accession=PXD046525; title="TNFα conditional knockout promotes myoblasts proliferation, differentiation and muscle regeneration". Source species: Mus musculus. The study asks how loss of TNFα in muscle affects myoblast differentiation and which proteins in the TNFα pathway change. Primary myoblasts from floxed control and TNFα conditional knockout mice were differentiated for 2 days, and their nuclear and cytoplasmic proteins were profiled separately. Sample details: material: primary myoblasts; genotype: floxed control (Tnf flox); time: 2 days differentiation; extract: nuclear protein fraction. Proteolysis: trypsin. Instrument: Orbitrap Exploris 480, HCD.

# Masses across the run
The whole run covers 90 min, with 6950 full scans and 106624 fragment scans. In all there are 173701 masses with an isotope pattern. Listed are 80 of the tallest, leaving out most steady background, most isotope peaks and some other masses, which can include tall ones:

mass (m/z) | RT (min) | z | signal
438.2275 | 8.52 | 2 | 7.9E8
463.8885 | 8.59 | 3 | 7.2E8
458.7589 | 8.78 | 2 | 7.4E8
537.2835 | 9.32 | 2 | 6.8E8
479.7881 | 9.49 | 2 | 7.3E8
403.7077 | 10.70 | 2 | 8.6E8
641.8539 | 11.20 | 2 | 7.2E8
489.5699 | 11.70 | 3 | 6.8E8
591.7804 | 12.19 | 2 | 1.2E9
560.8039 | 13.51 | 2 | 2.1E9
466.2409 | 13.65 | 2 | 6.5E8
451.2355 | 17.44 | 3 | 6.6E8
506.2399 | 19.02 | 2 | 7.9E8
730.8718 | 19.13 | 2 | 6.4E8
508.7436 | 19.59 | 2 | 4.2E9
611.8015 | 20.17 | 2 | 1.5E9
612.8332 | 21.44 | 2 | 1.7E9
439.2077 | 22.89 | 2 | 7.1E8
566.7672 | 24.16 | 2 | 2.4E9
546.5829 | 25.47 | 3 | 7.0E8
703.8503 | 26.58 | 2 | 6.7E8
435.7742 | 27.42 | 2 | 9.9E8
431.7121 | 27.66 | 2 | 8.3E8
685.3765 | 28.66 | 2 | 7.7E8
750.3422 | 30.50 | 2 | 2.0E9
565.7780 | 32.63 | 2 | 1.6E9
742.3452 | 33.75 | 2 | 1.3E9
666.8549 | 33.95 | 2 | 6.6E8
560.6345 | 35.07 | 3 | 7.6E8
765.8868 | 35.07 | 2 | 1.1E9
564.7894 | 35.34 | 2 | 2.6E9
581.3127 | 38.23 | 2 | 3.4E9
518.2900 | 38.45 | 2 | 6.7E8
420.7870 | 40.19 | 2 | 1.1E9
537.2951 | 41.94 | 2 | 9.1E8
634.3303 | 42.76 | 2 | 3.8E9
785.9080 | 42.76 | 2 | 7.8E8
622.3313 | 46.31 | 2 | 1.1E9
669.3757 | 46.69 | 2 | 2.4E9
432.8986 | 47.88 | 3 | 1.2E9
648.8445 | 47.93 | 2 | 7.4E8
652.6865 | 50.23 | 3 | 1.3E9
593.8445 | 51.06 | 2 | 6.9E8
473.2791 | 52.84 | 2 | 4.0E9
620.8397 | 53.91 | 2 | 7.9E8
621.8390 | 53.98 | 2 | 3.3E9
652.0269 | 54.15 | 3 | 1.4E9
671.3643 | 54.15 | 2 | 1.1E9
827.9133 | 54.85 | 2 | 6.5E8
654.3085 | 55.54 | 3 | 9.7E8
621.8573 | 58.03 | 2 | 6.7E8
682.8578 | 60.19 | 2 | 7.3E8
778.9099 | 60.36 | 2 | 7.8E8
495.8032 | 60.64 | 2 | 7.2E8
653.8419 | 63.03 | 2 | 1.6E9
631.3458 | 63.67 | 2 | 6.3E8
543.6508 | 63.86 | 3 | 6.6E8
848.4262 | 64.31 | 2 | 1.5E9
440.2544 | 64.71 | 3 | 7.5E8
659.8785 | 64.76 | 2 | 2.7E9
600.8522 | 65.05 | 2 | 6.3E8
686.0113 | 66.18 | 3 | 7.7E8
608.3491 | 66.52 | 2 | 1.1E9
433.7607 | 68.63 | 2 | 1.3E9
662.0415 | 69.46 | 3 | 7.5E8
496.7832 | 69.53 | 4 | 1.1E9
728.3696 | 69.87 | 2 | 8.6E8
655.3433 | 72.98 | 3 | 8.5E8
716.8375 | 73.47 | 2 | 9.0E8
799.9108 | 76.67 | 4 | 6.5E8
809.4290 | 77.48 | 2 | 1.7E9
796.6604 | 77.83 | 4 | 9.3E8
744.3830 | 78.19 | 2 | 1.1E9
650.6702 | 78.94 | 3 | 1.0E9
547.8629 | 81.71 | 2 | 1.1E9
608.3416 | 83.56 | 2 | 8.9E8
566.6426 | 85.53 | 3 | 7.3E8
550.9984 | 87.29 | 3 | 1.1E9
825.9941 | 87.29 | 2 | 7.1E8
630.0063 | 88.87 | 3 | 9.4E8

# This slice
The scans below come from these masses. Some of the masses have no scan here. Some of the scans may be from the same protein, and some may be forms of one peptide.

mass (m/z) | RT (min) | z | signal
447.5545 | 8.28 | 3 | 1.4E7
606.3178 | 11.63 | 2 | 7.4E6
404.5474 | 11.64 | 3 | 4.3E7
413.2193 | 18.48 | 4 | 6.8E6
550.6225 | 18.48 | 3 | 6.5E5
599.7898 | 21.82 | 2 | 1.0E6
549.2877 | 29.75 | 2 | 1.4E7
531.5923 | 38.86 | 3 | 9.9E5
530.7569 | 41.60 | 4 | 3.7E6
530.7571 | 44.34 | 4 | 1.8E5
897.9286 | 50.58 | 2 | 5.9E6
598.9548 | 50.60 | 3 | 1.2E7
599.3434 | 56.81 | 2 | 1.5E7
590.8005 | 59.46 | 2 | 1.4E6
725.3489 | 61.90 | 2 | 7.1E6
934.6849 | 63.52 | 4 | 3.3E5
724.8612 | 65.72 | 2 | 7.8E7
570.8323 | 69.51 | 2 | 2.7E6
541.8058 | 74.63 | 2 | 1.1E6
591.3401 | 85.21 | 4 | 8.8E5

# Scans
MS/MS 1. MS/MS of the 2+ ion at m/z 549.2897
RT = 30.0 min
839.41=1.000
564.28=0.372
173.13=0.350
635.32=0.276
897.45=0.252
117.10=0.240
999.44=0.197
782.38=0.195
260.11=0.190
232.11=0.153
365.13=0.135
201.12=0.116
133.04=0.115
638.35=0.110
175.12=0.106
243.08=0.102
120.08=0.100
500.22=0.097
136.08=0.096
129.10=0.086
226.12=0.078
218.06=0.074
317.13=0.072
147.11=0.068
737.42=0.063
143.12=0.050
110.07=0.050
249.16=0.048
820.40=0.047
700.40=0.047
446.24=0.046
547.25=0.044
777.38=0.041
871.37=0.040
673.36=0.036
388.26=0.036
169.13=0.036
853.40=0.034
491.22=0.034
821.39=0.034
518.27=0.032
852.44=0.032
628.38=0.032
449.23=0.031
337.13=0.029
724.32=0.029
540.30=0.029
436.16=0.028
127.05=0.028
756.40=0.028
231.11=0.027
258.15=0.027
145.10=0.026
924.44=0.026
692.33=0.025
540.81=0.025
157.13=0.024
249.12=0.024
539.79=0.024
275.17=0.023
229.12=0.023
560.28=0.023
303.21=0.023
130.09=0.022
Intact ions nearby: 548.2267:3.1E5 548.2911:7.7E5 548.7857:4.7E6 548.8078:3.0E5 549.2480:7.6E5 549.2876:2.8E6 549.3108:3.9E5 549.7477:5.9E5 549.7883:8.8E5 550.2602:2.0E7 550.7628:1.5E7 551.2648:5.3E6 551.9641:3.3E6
Peptide matches:
1) TVC(cam)VSYLQK (confident)
Protein: Kelch-like protein 41 (Klhl41, A2AUC9)
What each peak is:
mz,ion
147.11,y1
275.17,y2
388.26,y3
638.35,y5
737.42,y6
897.45,y7
449.23,y7^2+
201.12,b2
547.25,b5
129.10,y1-H2O
130.09,y1-NH3
258.15,y2-NH3
173.13,a2
133.04,C(cam) immonium
136.08,Y immonium

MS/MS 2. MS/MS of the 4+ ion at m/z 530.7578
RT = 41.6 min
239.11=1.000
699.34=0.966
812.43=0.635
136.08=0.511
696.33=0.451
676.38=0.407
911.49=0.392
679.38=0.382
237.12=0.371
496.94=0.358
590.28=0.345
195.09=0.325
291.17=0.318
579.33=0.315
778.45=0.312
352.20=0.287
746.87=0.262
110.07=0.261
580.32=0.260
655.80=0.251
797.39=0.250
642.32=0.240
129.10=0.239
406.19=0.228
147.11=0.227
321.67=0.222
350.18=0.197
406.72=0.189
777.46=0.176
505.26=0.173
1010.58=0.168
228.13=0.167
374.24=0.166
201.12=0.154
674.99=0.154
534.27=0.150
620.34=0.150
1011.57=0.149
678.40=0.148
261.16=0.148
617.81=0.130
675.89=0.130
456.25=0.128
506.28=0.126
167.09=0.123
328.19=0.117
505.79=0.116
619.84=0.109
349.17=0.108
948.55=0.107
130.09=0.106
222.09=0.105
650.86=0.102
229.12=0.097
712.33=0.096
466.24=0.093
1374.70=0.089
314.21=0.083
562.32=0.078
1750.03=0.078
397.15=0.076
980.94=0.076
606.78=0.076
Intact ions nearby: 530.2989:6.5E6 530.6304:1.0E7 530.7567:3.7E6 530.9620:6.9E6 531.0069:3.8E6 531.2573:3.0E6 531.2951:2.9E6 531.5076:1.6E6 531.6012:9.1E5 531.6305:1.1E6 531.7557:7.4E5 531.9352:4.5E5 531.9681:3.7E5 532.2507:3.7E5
Peptide matches:
1) VYGHNVISHN(deam)GMIYC(cam)LGGK (likely)
2) VYGHN(deam)VISHNGMIYC(cam)LGGK (unlikely)
Protein: Kelch-like protein 41 (Klhl41, A2AUC9)
What each peak is, assuming the first:
mz,ion
147.11,y1
261.16,y3
374.24,y4
534.27,y5
349.17,y6^2+
229.12,b4^2+
590.28,b11^2+
655.80,b12^2+
712.33,b13^2+
129.10,y1-H2O
130.09,y1-NH3
110.07,H immonium
136.08,Y immonium

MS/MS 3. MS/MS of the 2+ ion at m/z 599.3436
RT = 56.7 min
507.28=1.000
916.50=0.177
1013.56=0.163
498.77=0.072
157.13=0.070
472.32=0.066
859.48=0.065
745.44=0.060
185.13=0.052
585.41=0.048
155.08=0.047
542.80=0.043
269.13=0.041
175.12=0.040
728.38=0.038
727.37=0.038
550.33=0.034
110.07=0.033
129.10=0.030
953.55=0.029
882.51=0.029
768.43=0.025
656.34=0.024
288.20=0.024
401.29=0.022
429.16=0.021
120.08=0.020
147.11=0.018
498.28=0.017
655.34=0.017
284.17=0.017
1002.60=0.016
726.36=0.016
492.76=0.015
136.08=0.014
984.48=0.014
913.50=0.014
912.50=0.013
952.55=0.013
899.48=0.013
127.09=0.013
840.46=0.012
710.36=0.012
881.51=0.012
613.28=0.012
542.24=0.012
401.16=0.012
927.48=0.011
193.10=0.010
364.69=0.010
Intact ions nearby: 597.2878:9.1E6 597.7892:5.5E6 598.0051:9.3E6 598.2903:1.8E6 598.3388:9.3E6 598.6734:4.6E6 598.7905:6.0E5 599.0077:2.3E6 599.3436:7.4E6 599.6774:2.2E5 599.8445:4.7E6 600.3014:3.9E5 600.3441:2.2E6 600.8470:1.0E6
Peptide matches:
1) LAPGNC(cam)LAILR (confident)
Protein: Kelch-like protein 41 (Klhl41, A2AUC9)
What each peak is:
mz,ion
175.12,y1
288.20,y2
401.29,y3
472.32,y4
585.41,y5
745.44,y6
859.48,y7
916.50,y8
1013.56,y9
507.28,y9^2+
542.80,y10^2+
185.13,b2
613.28,b6
726.36,b7
899.48,y8-NH3
498.77,y9-NH3^2+
157.13,a2
127.09,int(PG-CO)
155.08,int(PG)
269.13,int(PGN)
429.16,int(PGNC(cam))
542.24,int(PGNC(cam)L)

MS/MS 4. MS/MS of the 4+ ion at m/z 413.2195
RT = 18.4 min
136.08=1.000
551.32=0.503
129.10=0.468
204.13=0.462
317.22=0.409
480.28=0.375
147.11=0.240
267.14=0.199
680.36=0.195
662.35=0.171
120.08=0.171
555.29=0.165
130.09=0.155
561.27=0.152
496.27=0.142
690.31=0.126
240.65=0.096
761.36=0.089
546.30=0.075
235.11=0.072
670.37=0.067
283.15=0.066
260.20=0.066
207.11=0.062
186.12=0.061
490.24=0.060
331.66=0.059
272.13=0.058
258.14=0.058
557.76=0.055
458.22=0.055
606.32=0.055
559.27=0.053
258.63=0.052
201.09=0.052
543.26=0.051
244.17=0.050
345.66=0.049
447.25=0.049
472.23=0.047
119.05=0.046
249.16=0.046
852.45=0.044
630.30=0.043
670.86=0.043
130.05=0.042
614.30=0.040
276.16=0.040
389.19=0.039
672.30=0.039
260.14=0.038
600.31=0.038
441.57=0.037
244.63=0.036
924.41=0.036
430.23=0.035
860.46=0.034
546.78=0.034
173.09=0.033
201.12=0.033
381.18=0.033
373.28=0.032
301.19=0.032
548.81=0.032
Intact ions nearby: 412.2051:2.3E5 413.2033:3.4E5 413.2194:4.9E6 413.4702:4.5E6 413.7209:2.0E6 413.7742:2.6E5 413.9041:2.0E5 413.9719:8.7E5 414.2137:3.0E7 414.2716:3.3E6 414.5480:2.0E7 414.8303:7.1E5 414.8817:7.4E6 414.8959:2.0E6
Peptide matches:
1) YFKDHVEKDDIIK (confident)
Protein: Kelch-like protein 41 (Klhl41, A2AUC9)
What each peak is:
mz,ion
147.11,y1
260.20,y2
373.28,y3
860.46,y7
480.28,y8^2+
548.81,y9^2+
606.32,y10^2+
670.37,y11^2+
447.25,y11^3+
496.27,y12^3+
129.10,y1-H2O
130.09,y1-NH3
283.15,a2
120.08,F immonium
136.08,Y immonium
Probable co-eluting peptide: MKETAEAYLGK (3+), giving y2 204.13, b2 260.14, y3 317.22, b3 389.19, y5 551.32, b5 561.27, y6 680.36, b6 690.31, b7 761.36, y8 852.45, b8 924.41

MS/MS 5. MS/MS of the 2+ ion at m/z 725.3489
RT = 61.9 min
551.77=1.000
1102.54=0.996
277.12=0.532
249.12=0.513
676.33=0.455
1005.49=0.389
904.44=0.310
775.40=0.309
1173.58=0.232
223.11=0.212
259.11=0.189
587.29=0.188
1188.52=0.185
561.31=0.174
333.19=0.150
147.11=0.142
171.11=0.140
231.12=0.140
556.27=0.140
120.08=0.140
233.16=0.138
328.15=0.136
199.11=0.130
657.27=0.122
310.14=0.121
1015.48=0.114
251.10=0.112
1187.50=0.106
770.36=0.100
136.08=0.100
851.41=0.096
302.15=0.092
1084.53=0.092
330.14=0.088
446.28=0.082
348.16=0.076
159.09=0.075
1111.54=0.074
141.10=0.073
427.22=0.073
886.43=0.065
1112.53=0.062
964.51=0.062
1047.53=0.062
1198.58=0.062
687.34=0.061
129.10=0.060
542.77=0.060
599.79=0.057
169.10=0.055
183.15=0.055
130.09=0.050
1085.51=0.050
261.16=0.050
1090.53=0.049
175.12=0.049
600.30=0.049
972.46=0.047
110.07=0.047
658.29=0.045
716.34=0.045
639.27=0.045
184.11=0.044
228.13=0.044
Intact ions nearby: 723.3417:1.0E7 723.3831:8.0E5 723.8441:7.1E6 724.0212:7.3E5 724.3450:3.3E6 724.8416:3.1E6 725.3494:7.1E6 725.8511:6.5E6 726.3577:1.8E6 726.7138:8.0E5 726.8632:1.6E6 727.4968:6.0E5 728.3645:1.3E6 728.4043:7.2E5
Peptide matches:
1) EFAPTEVN(deam)DIWK (confident)
Protein: Kelch-like protein 41 (Klhl41, A2AUC9)
What each peak is:
mz,ion
147.11,y1
333.19,y2
446.28,y3
561.31,y4
676.33,y5
775.40,y6
904.44,y7
1005.49,y8
1102.54,y9
551.77,y9^2+
1173.58,y10
587.29,y10^2+
277.12,b2
348.16,b3
129.10,y1-H2O
130.09,y1-NH3
886.43,y7-H2O
1084.53,y9-H2O
542.77,y9-H2O^2+
259.11,b2-H2O
330.14,b3-H2O
249.12,a2
141.10,int(AP-CO)
169.10,int(AP)
171.11,int(PT-CO)
199.11,int(PT)
310.14,int(PTE-H2O)
328.15,int(PTE)
427.22,int(PTEV)
120.08,F immonium
159.09,W immonium

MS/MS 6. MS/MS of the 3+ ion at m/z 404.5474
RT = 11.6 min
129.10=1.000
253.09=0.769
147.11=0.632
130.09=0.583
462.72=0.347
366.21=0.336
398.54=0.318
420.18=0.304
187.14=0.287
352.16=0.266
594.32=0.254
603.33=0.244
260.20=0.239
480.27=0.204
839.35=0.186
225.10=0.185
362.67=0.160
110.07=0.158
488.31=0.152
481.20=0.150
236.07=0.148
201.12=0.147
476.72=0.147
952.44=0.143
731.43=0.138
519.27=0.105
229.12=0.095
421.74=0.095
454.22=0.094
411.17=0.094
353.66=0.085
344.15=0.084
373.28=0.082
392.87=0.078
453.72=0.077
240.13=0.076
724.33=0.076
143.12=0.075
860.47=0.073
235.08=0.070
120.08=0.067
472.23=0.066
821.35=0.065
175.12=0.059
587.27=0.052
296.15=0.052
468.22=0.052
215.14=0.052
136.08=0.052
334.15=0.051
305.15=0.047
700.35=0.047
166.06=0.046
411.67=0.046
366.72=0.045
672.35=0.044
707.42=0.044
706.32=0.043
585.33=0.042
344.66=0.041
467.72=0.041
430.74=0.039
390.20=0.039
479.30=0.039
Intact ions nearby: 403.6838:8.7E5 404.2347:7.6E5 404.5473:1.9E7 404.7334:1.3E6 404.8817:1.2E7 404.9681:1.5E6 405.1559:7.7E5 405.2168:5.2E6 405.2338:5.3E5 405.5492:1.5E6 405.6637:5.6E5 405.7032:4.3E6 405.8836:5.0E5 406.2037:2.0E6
Compared with scan 4, the neutral mass is about 438.23 Da lighter. Shared peaks include scan 4's y1, y2, y3, y7 and y8^2+.
Peptide matches:
1) DHVEKDDIIK (confident)
Protein: Kelch-like protein 41 (Klhl41, A2AUC9)
What each peak is:
mz,ion
147.11,y1
260.20,y2
373.28,y3
187.14,y3^2+
488.31,y4
603.33,y5
731.43,y6
860.47,y7
430.74,y7^2+
480.27,y8^2+
366.21,y9^3+
253.09,b2
352.16,b3
481.20,b4
305.15,b5^2+
724.33,b6
362.67,b6^2+
839.35,b7
420.18,b7^2+
952.44,b8
476.72,b8^2+
129.10,y1-H2O
130.09,y1-NH3
585.33,y5-H2O
421.74,y7-H2O^2+
235.08,b2-H2O
334.15,b3-H2O
296.15,b5-H2O^2+
706.32,b6-H2O
353.66,b6-H2O^2+
821.35,b7-H2O
411.17,b7-H2O^2+
411.67,b7-NH3^2+
467.72,b8-H2O^2+
225.10,a2
398.54,p-H2O^3+
201.12,int(VE-CO)
229.12,int(VE)
344.15,int(DDI)
110.07,H immonium

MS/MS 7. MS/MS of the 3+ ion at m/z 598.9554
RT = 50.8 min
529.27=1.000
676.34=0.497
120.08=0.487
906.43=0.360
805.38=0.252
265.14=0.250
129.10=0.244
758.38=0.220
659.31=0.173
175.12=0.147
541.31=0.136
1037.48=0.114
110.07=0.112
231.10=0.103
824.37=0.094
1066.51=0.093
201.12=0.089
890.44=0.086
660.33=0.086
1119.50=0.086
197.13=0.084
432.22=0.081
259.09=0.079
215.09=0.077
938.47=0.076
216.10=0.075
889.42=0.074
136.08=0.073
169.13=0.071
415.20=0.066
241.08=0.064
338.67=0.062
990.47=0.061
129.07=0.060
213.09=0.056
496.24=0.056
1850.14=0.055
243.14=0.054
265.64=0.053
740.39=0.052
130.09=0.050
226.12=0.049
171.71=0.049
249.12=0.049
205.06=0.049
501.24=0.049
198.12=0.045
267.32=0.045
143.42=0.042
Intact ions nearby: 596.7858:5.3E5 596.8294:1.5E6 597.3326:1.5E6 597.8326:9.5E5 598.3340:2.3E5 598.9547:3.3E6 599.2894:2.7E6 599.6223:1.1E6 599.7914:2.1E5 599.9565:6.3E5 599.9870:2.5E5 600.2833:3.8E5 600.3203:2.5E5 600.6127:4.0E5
Peptide matches:
1) TNKWEVMTEFPQER (confident)
Protein: Kelch-like protein 41 (Klhl41, A2AUC9)
What each peak is:
mz,ion
175.12,y1
432.22,y3
529.27,y4
265.14,y4^2+
676.34,y5
338.67,y5^2+
805.38,y6
906.43,y7
1037.48,y8
216.10,b2
265.64,b4^2+
659.31,b5
758.38,b6
889.42,b7
990.47,b8
1119.50,b9
415.20,y3-NH3
198.12,int(PQ-CO)
213.09,int(TE-H2O)
226.12,int(PQ)
231.10,int(TE)
120.08,F immonium

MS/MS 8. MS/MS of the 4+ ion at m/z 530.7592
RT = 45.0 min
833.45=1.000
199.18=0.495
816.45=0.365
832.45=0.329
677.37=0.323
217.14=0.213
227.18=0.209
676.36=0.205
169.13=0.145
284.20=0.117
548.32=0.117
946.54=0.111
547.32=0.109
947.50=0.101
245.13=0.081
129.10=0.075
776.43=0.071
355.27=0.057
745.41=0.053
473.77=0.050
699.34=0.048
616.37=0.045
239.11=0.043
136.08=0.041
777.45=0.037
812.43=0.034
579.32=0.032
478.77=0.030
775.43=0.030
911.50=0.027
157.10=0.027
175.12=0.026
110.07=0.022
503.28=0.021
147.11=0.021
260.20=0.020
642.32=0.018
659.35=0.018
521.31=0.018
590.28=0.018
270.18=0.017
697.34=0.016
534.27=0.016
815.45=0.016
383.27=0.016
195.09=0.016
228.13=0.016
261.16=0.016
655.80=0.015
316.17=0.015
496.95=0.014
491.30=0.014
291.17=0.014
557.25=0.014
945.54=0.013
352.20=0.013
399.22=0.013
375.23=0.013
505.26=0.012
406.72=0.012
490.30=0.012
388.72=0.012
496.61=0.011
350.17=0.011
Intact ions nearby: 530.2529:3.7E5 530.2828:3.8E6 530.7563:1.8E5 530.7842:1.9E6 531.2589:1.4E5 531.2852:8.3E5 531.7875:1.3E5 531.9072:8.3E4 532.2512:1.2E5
Peptide matches:
1) VYGHNVISHN(deam)GMIYC(cam)LGGK (possible)
2) VYGHN(deam)VISHNGMIYC(cam)LGGK (unlikely)
Protein: Kelch-like protein 41 (Klhl41, A2AUC9), if the peptide is right
What each peak is, assuming the first:
mz,ion
147.11,y1
261.16,y3
534.27,y5
697.34,y6
557.25,y10^2+
590.28,b11^2+
655.80,b12^2+
129.10,y1-H2O
245.13,b2-H2O
110.07,H immonium
136.08,Y immonium

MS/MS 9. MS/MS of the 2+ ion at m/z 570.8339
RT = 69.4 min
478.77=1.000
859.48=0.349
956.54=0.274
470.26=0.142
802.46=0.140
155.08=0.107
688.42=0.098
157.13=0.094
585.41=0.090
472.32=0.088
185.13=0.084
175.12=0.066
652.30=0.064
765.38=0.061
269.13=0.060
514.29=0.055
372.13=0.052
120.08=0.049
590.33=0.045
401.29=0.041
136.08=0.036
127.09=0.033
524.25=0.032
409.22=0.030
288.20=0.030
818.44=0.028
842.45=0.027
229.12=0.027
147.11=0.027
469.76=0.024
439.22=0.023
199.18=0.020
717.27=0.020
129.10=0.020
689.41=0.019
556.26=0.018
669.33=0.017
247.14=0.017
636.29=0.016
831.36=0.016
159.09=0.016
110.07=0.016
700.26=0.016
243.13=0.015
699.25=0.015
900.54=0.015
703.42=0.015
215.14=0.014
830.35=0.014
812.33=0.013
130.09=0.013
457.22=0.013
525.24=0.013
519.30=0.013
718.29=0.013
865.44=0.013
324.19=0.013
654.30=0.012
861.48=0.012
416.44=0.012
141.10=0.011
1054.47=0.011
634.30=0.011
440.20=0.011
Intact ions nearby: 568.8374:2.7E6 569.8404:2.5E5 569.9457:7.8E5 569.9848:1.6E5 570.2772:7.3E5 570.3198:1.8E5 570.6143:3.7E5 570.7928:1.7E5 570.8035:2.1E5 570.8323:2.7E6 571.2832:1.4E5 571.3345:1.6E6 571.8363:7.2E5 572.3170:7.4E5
Compared with scan 3, this peptide measures about 57.02 Da lighter. Shared peaks include scan 3's b2, y1, y2, y3, y4 and y5. Moved by the same mass: that scan's b6 to 556.26, b7 to 669.33, y6 to 688.42, y7 to 802.46, y8 to 859.48.
Peptide matches:
1) LAPGNCLAILR (confident)
Protein: Kelch-like protein 41 (Klhl41, A2AUC9)
What each peak is:
mz,ion
175.12,y1
288.20,y2
401.29,y3
472.32,y4
585.41,y5
688.42,y6
802.46,y7
859.48,y8
956.54,y9
478.77,y9^2+
514.29,y10^2+
185.13,b2
556.26,b6
669.33,b7
842.45,y8-NH3
470.26,y9-NH3^2+
157.13,a2
127.09,int(PG-CO)
155.08,int(PG)
269.13,int(PGN)
372.13,int(PGNC)

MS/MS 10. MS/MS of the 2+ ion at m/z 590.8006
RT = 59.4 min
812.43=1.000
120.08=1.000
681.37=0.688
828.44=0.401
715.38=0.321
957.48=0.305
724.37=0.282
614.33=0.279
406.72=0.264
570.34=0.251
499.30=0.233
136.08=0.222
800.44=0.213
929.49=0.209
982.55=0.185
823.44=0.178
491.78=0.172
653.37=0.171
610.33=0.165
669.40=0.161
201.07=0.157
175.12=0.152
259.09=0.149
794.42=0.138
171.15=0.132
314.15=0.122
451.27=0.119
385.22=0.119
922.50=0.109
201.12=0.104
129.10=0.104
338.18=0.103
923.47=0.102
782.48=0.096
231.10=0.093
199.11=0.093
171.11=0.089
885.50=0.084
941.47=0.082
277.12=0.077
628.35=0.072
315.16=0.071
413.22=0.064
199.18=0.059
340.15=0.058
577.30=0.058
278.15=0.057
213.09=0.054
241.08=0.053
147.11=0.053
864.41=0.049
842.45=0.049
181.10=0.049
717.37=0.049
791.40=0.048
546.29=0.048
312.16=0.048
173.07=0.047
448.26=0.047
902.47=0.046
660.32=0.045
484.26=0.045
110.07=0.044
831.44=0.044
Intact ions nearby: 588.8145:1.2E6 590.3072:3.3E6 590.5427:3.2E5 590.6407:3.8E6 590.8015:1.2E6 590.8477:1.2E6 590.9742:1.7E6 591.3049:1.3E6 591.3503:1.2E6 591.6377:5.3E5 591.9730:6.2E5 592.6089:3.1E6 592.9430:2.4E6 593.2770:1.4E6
Peptide matches:
1) EEVVFEAVMK (confident)
Protein: Kelch-like protein 41 (Klhl41, A2AUC9)
What each peak is:
mz,ion
147.11,y1
278.15,y2
448.26,y4
577.30,y5
724.37,y6
823.44,y7
922.50,y8
259.09,b2
129.10,y1-H2O
241.08,b2-H2O
340.15,b3-H2O
231.10,a2
120.08,F immonium
Probable co-eluting peptide: DIRPGAAFEPTYIYR (3+), giving y1 175.12, y2 338.18, b3 385.22, y3 451.27, b6 610.33, y4 614.33, b7 681.37, y5 715.38, y6 812.43, b8 828.44, y7 941.47, b9 957.48

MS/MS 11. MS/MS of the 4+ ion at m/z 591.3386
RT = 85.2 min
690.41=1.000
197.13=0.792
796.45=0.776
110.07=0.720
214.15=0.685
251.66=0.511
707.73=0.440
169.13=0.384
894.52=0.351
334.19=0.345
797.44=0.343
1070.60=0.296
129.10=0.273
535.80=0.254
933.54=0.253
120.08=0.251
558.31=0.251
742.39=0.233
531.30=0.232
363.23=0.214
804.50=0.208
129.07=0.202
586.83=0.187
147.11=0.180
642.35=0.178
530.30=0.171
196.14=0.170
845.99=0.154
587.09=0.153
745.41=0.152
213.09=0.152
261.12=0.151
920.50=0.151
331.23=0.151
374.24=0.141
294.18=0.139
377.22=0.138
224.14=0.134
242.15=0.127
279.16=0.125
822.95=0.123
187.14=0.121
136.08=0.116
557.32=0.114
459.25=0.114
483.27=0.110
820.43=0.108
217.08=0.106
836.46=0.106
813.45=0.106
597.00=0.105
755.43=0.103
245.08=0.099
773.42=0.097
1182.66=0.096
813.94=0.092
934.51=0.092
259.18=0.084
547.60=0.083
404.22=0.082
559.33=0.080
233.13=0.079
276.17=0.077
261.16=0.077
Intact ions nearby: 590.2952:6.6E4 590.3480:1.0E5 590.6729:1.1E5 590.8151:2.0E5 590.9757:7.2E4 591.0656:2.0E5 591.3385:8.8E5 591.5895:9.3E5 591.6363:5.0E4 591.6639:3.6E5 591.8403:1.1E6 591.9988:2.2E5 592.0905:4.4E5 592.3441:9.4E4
Peptide matches:
1) QIPVHPVPDPLVHEVLNLAFK (confident)
Protein: FRY like transcription coactivator (Fryl, F8VQ05)
What each peak is:
mz,ion
147.11,y1
294.18,y2
804.50,y7
933.54,y8
1070.60,y9
535.80,y9^2+
690.41,y12^2+
796.45,y14^2+
531.30,y14^3+
845.99,y15^2+
894.52,y16^2+
642.35,y17^3+
707.73,y19^3+
242.15,b2
129.10,y1-H2O
276.17,y2-H2O
224.14,b2-H2O
557.32,b5-H2O
558.31,b5-NH3
279.16,b5-H2O^2+
377.22,b7-H2O^2+
483.27,b9-H2O^2+
934.51,b17-NH3^2+
214.15,a2
586.83,p-H2O^4+
587.09,p-NH3^4+
169.13,int(PV-CO)
197.13,int(PV)
213.09,int(PD)
334.19,int(PVH)
110.07,H immonium
120.08,F immonium

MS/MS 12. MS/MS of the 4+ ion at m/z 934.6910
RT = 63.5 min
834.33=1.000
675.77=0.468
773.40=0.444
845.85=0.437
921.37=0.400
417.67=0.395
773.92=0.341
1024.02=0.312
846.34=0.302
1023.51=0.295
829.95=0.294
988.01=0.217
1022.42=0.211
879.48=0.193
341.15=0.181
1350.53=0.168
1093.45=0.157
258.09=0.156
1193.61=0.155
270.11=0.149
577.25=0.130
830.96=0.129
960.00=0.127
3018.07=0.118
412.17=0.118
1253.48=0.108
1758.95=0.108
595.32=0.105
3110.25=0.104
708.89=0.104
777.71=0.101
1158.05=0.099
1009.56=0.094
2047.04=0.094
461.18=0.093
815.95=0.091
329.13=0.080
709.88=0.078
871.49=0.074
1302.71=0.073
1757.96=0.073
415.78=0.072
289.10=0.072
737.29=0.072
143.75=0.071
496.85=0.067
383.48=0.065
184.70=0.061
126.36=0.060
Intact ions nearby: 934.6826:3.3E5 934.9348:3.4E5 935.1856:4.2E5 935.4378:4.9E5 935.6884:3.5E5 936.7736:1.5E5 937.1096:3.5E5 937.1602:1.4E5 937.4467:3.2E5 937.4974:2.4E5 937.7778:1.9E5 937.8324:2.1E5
Peptide matches:
1) LSAHAHTLSLTGINELVC(cam)GAPGDAPC(cam)ATSPC(cam)GGAGC(cam)R (probable)
Protein: Laminin subunit beta-2 (Lamb2, Q61292)
What each peak is:
mz,ion
577.25,y6
737.29,y7
834.33,y8
417.67,y8^2+
921.37,y9
461.18,y9^2+
1022.42,y10
1093.45,y11
1253.48,y12
1350.53,y13
675.77,y13^2+
845.85,y17^2+
595.32,b12^2+
1302.71,b13
708.89,b14^2+
773.40,b15^2+
829.95,b16^2+
1757.96,b17
879.48,b17^2+
988.01,b19^2+
1023.51,b20^2+
1193.61,b24^2+
258.09,int(PC(cam))
270.11,int(PGD)
329.13,int(APC(cam))
341.15,int(APGD)
1758.95,b17 iso1

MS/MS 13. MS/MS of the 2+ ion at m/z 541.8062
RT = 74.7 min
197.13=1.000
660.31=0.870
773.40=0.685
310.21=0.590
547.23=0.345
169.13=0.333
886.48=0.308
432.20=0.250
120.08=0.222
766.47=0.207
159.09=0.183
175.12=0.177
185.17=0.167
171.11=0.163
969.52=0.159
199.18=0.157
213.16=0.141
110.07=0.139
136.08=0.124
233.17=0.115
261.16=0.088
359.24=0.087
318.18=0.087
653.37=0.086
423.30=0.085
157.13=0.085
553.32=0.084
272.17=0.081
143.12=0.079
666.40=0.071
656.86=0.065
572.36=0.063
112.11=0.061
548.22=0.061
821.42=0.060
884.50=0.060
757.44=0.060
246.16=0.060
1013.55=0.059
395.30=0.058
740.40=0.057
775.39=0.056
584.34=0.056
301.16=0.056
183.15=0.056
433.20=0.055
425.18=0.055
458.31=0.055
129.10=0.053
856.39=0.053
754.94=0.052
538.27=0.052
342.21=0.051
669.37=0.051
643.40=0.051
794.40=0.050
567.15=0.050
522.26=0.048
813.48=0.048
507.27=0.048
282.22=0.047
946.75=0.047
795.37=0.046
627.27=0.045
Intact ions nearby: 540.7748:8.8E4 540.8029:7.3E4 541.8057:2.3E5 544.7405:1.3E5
Peptide matches:
1) (+26)-LGLLLDC(cam)PR (likely)
Protein: Kelch-like protein 41 (Klhl41, A2AUC9), if the peptide is right
What each peak is:
mz,ion
175.12,y1
272.17,y2
432.20,y3
547.23,y4
660.31,y5
773.40,y6
886.48,y7
197.13,b2
310.21,b3
423.30,b4
112.11,a1
169.13,a2
282.22,a3
395.30,a4
143.12,int(GL-CO)
171.11,int(GL)

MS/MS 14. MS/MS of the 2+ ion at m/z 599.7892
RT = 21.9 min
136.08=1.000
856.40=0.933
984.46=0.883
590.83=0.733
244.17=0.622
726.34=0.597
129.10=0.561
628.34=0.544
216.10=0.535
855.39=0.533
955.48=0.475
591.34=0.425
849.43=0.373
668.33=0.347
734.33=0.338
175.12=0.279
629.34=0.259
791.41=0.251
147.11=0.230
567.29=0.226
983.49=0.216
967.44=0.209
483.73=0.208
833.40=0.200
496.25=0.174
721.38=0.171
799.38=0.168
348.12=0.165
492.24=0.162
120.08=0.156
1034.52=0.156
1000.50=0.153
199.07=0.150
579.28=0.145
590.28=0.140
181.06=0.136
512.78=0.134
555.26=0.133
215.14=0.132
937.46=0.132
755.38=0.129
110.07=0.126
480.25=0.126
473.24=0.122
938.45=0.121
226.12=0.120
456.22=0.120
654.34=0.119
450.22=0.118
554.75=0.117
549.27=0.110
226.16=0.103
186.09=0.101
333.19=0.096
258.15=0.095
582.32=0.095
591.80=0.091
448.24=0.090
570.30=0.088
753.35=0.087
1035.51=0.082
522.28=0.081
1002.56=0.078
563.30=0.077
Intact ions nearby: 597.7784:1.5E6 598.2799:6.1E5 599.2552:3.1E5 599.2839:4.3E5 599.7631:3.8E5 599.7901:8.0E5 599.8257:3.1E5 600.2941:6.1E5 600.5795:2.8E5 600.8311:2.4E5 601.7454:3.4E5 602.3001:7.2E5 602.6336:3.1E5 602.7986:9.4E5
Peptide matches:
1) TNKEFMLC(cam)R (confident)
Protein: NADH dehydrogenase [ubiquinone] 1 alpha subcomplex subunit 8 (Ndufa8, Q9DCJ5)
What each peak is:
mz,ion
175.12,y1
448.24,y3
579.28,y4
726.34,y5
855.39,y6
492.24,y7^2+
549.27,y8^2+
216.10,b2
473.24,b4
199.07,b2-NH3
120.08,F immonium

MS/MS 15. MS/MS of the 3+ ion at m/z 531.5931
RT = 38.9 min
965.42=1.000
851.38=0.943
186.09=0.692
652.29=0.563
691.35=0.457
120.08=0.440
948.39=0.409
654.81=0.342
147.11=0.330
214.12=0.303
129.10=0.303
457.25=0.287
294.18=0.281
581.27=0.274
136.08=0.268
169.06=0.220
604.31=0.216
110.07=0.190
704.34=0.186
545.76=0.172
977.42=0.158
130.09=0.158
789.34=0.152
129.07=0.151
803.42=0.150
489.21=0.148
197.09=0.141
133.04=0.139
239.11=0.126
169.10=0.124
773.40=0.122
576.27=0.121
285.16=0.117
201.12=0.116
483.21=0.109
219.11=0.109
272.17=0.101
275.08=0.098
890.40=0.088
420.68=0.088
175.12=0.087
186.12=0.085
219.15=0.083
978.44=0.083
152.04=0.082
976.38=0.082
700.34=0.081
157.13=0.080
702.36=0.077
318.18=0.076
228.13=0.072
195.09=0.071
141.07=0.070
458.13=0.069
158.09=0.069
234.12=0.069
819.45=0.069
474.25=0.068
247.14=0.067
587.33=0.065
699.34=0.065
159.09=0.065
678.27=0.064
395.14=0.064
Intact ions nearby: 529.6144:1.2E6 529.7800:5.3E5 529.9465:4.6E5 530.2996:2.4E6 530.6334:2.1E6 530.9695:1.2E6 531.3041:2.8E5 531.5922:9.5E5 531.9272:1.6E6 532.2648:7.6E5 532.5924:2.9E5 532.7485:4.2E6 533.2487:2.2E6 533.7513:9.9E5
Peptide matches:
1) GQVFALSTHPYGC(cam)R (confident)
Protein: Pumilio homolog 1 (Pum1, Q80U78)
What each peak is:
mz,ion
175.12,y1
652.29,y5
789.34,y6
890.40,y7
977.42,y8
489.21,y8^2+
545.76,y9^2+
581.27,y10^2+
654.81,y11^2+
704.34,y12^2+
186.09,b2
285.16,b3
169.06,b2-NH3
158.09,a2
318.18,int(VFA)
110.07,H immonium
120.08,F immonium
133.04,C(cam) immonium
136.08,Y immonium

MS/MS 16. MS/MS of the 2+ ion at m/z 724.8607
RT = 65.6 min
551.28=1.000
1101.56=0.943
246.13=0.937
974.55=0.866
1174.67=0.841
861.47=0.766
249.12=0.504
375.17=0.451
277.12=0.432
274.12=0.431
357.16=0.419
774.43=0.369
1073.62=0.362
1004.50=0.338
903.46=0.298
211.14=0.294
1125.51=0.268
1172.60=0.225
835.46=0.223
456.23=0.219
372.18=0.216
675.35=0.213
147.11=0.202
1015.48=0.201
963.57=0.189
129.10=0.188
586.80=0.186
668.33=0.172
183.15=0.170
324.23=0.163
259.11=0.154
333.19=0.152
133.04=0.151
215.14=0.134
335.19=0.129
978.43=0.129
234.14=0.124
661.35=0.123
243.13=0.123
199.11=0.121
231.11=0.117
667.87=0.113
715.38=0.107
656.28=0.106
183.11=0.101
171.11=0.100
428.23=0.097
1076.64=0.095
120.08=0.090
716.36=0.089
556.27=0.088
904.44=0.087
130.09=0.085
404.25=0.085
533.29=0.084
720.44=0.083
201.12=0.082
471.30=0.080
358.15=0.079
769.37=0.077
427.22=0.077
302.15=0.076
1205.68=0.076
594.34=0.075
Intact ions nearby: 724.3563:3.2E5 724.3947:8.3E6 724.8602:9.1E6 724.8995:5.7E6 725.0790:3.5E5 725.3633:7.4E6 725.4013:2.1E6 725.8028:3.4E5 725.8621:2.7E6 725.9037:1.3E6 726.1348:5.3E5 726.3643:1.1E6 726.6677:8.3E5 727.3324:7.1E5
Relative to scan 5, the neutral mass is about 0.98 Da lighter. Shared peaks include that scan's b2, y1 and y2. Shifted by that mass, divided by the ion's charge: that scan's y5 to 675.35, y7 to 903.46, y8 to 1004.50, y9 to 1101.56, y9^2+ to 551.28.
Peptide matches:
1) EFAPTEVNDIWK (confident)
Protein: Kelch-like protein 41 (Klhl41, A2AUC9)
What each peak is:
mz,ion
147.11,y1
333.19,y2
675.35,y5
903.46,y7
1004.50,y8
1101.56,y9
551.28,y9^2+
1172.60,y10
586.80,y10^2+
277.12,b2
129.10,y1-H2O
130.09,y1-NH3
259.11,b2-H2O
249.12,a2
427.22,int(PTEV)
656.28,int(PTEVND)
120.08,F immonium
Probable co-eluting peptide: C(cam)LTVLSLQESGLK (2+), giving b2 274.12, b3 375.17, y4 404.25, y6 661.35, y8 861.47, y9 974.55, y10 1073.62, y11 1174.67

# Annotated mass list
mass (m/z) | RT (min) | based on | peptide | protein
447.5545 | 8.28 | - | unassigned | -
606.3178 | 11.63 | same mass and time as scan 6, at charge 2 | DHVEKDDIIK | Klhl41
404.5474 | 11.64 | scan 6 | DHVEKDDIIK | Klhl41
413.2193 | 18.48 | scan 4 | YFKDHVEKDDIIK | Klhl41
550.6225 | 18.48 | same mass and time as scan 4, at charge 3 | YFKDHVEKDDIIK | Klhl41
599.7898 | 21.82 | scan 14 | TNKEFMLC(cam)R | Ndufa8
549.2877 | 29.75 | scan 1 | TVC(cam)VSYLQK | Klhl41
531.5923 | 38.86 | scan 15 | GQVFALSTHPYGC(cam)R | Pum1
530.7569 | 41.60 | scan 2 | VYGHNVISHN(deam)GMIYC(cam)LGGK (site uncertain) | Klhl41
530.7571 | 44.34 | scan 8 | VYGHNVISHN(deam)GMIYC(cam)LGGK (uncertain) | Klhl41, if the peptide is right
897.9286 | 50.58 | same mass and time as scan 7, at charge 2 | TNKWEVMTEFPQER | Klhl41
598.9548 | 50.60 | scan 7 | TNKWEVMTEFPQER | Klhl41
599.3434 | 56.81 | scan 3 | LAPGNC(cam)LAILR | Klhl41
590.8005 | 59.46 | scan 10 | EEVVFEAVMK | Klhl41
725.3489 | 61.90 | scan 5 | EFAPTEVN(deam)DIWK | Klhl41
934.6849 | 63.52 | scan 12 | LSAHAHTLSLTGINELVC(cam)GAPGDAPC(cam)ATSPC(cam)GGAGC(cam)R | Lamb2
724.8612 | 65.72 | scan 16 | EFAPTEVNDIWK | Klhl41
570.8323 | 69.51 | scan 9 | LAPGNCLAILR | Klhl41
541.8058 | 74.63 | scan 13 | (+26)-LGLLLDC(cam)PR (uncertain) | Klhl41, if the peptide is right
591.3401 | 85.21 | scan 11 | QIPVHPVPDPLVHEVLNLAFK | Fryl

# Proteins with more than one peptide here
- Scans 1, 2, 3, 4, 5, 6, 7, 9, 10 and 16: 8 peptides of Kelch-like protein 41 (Klhl41, A2AUC9). These scans cover residues 120-128, 130-140, 193-202, 231-243, 437-455, 519-532 and 559-570 of its 606 residues. Scans 8 and 13 may belong here too.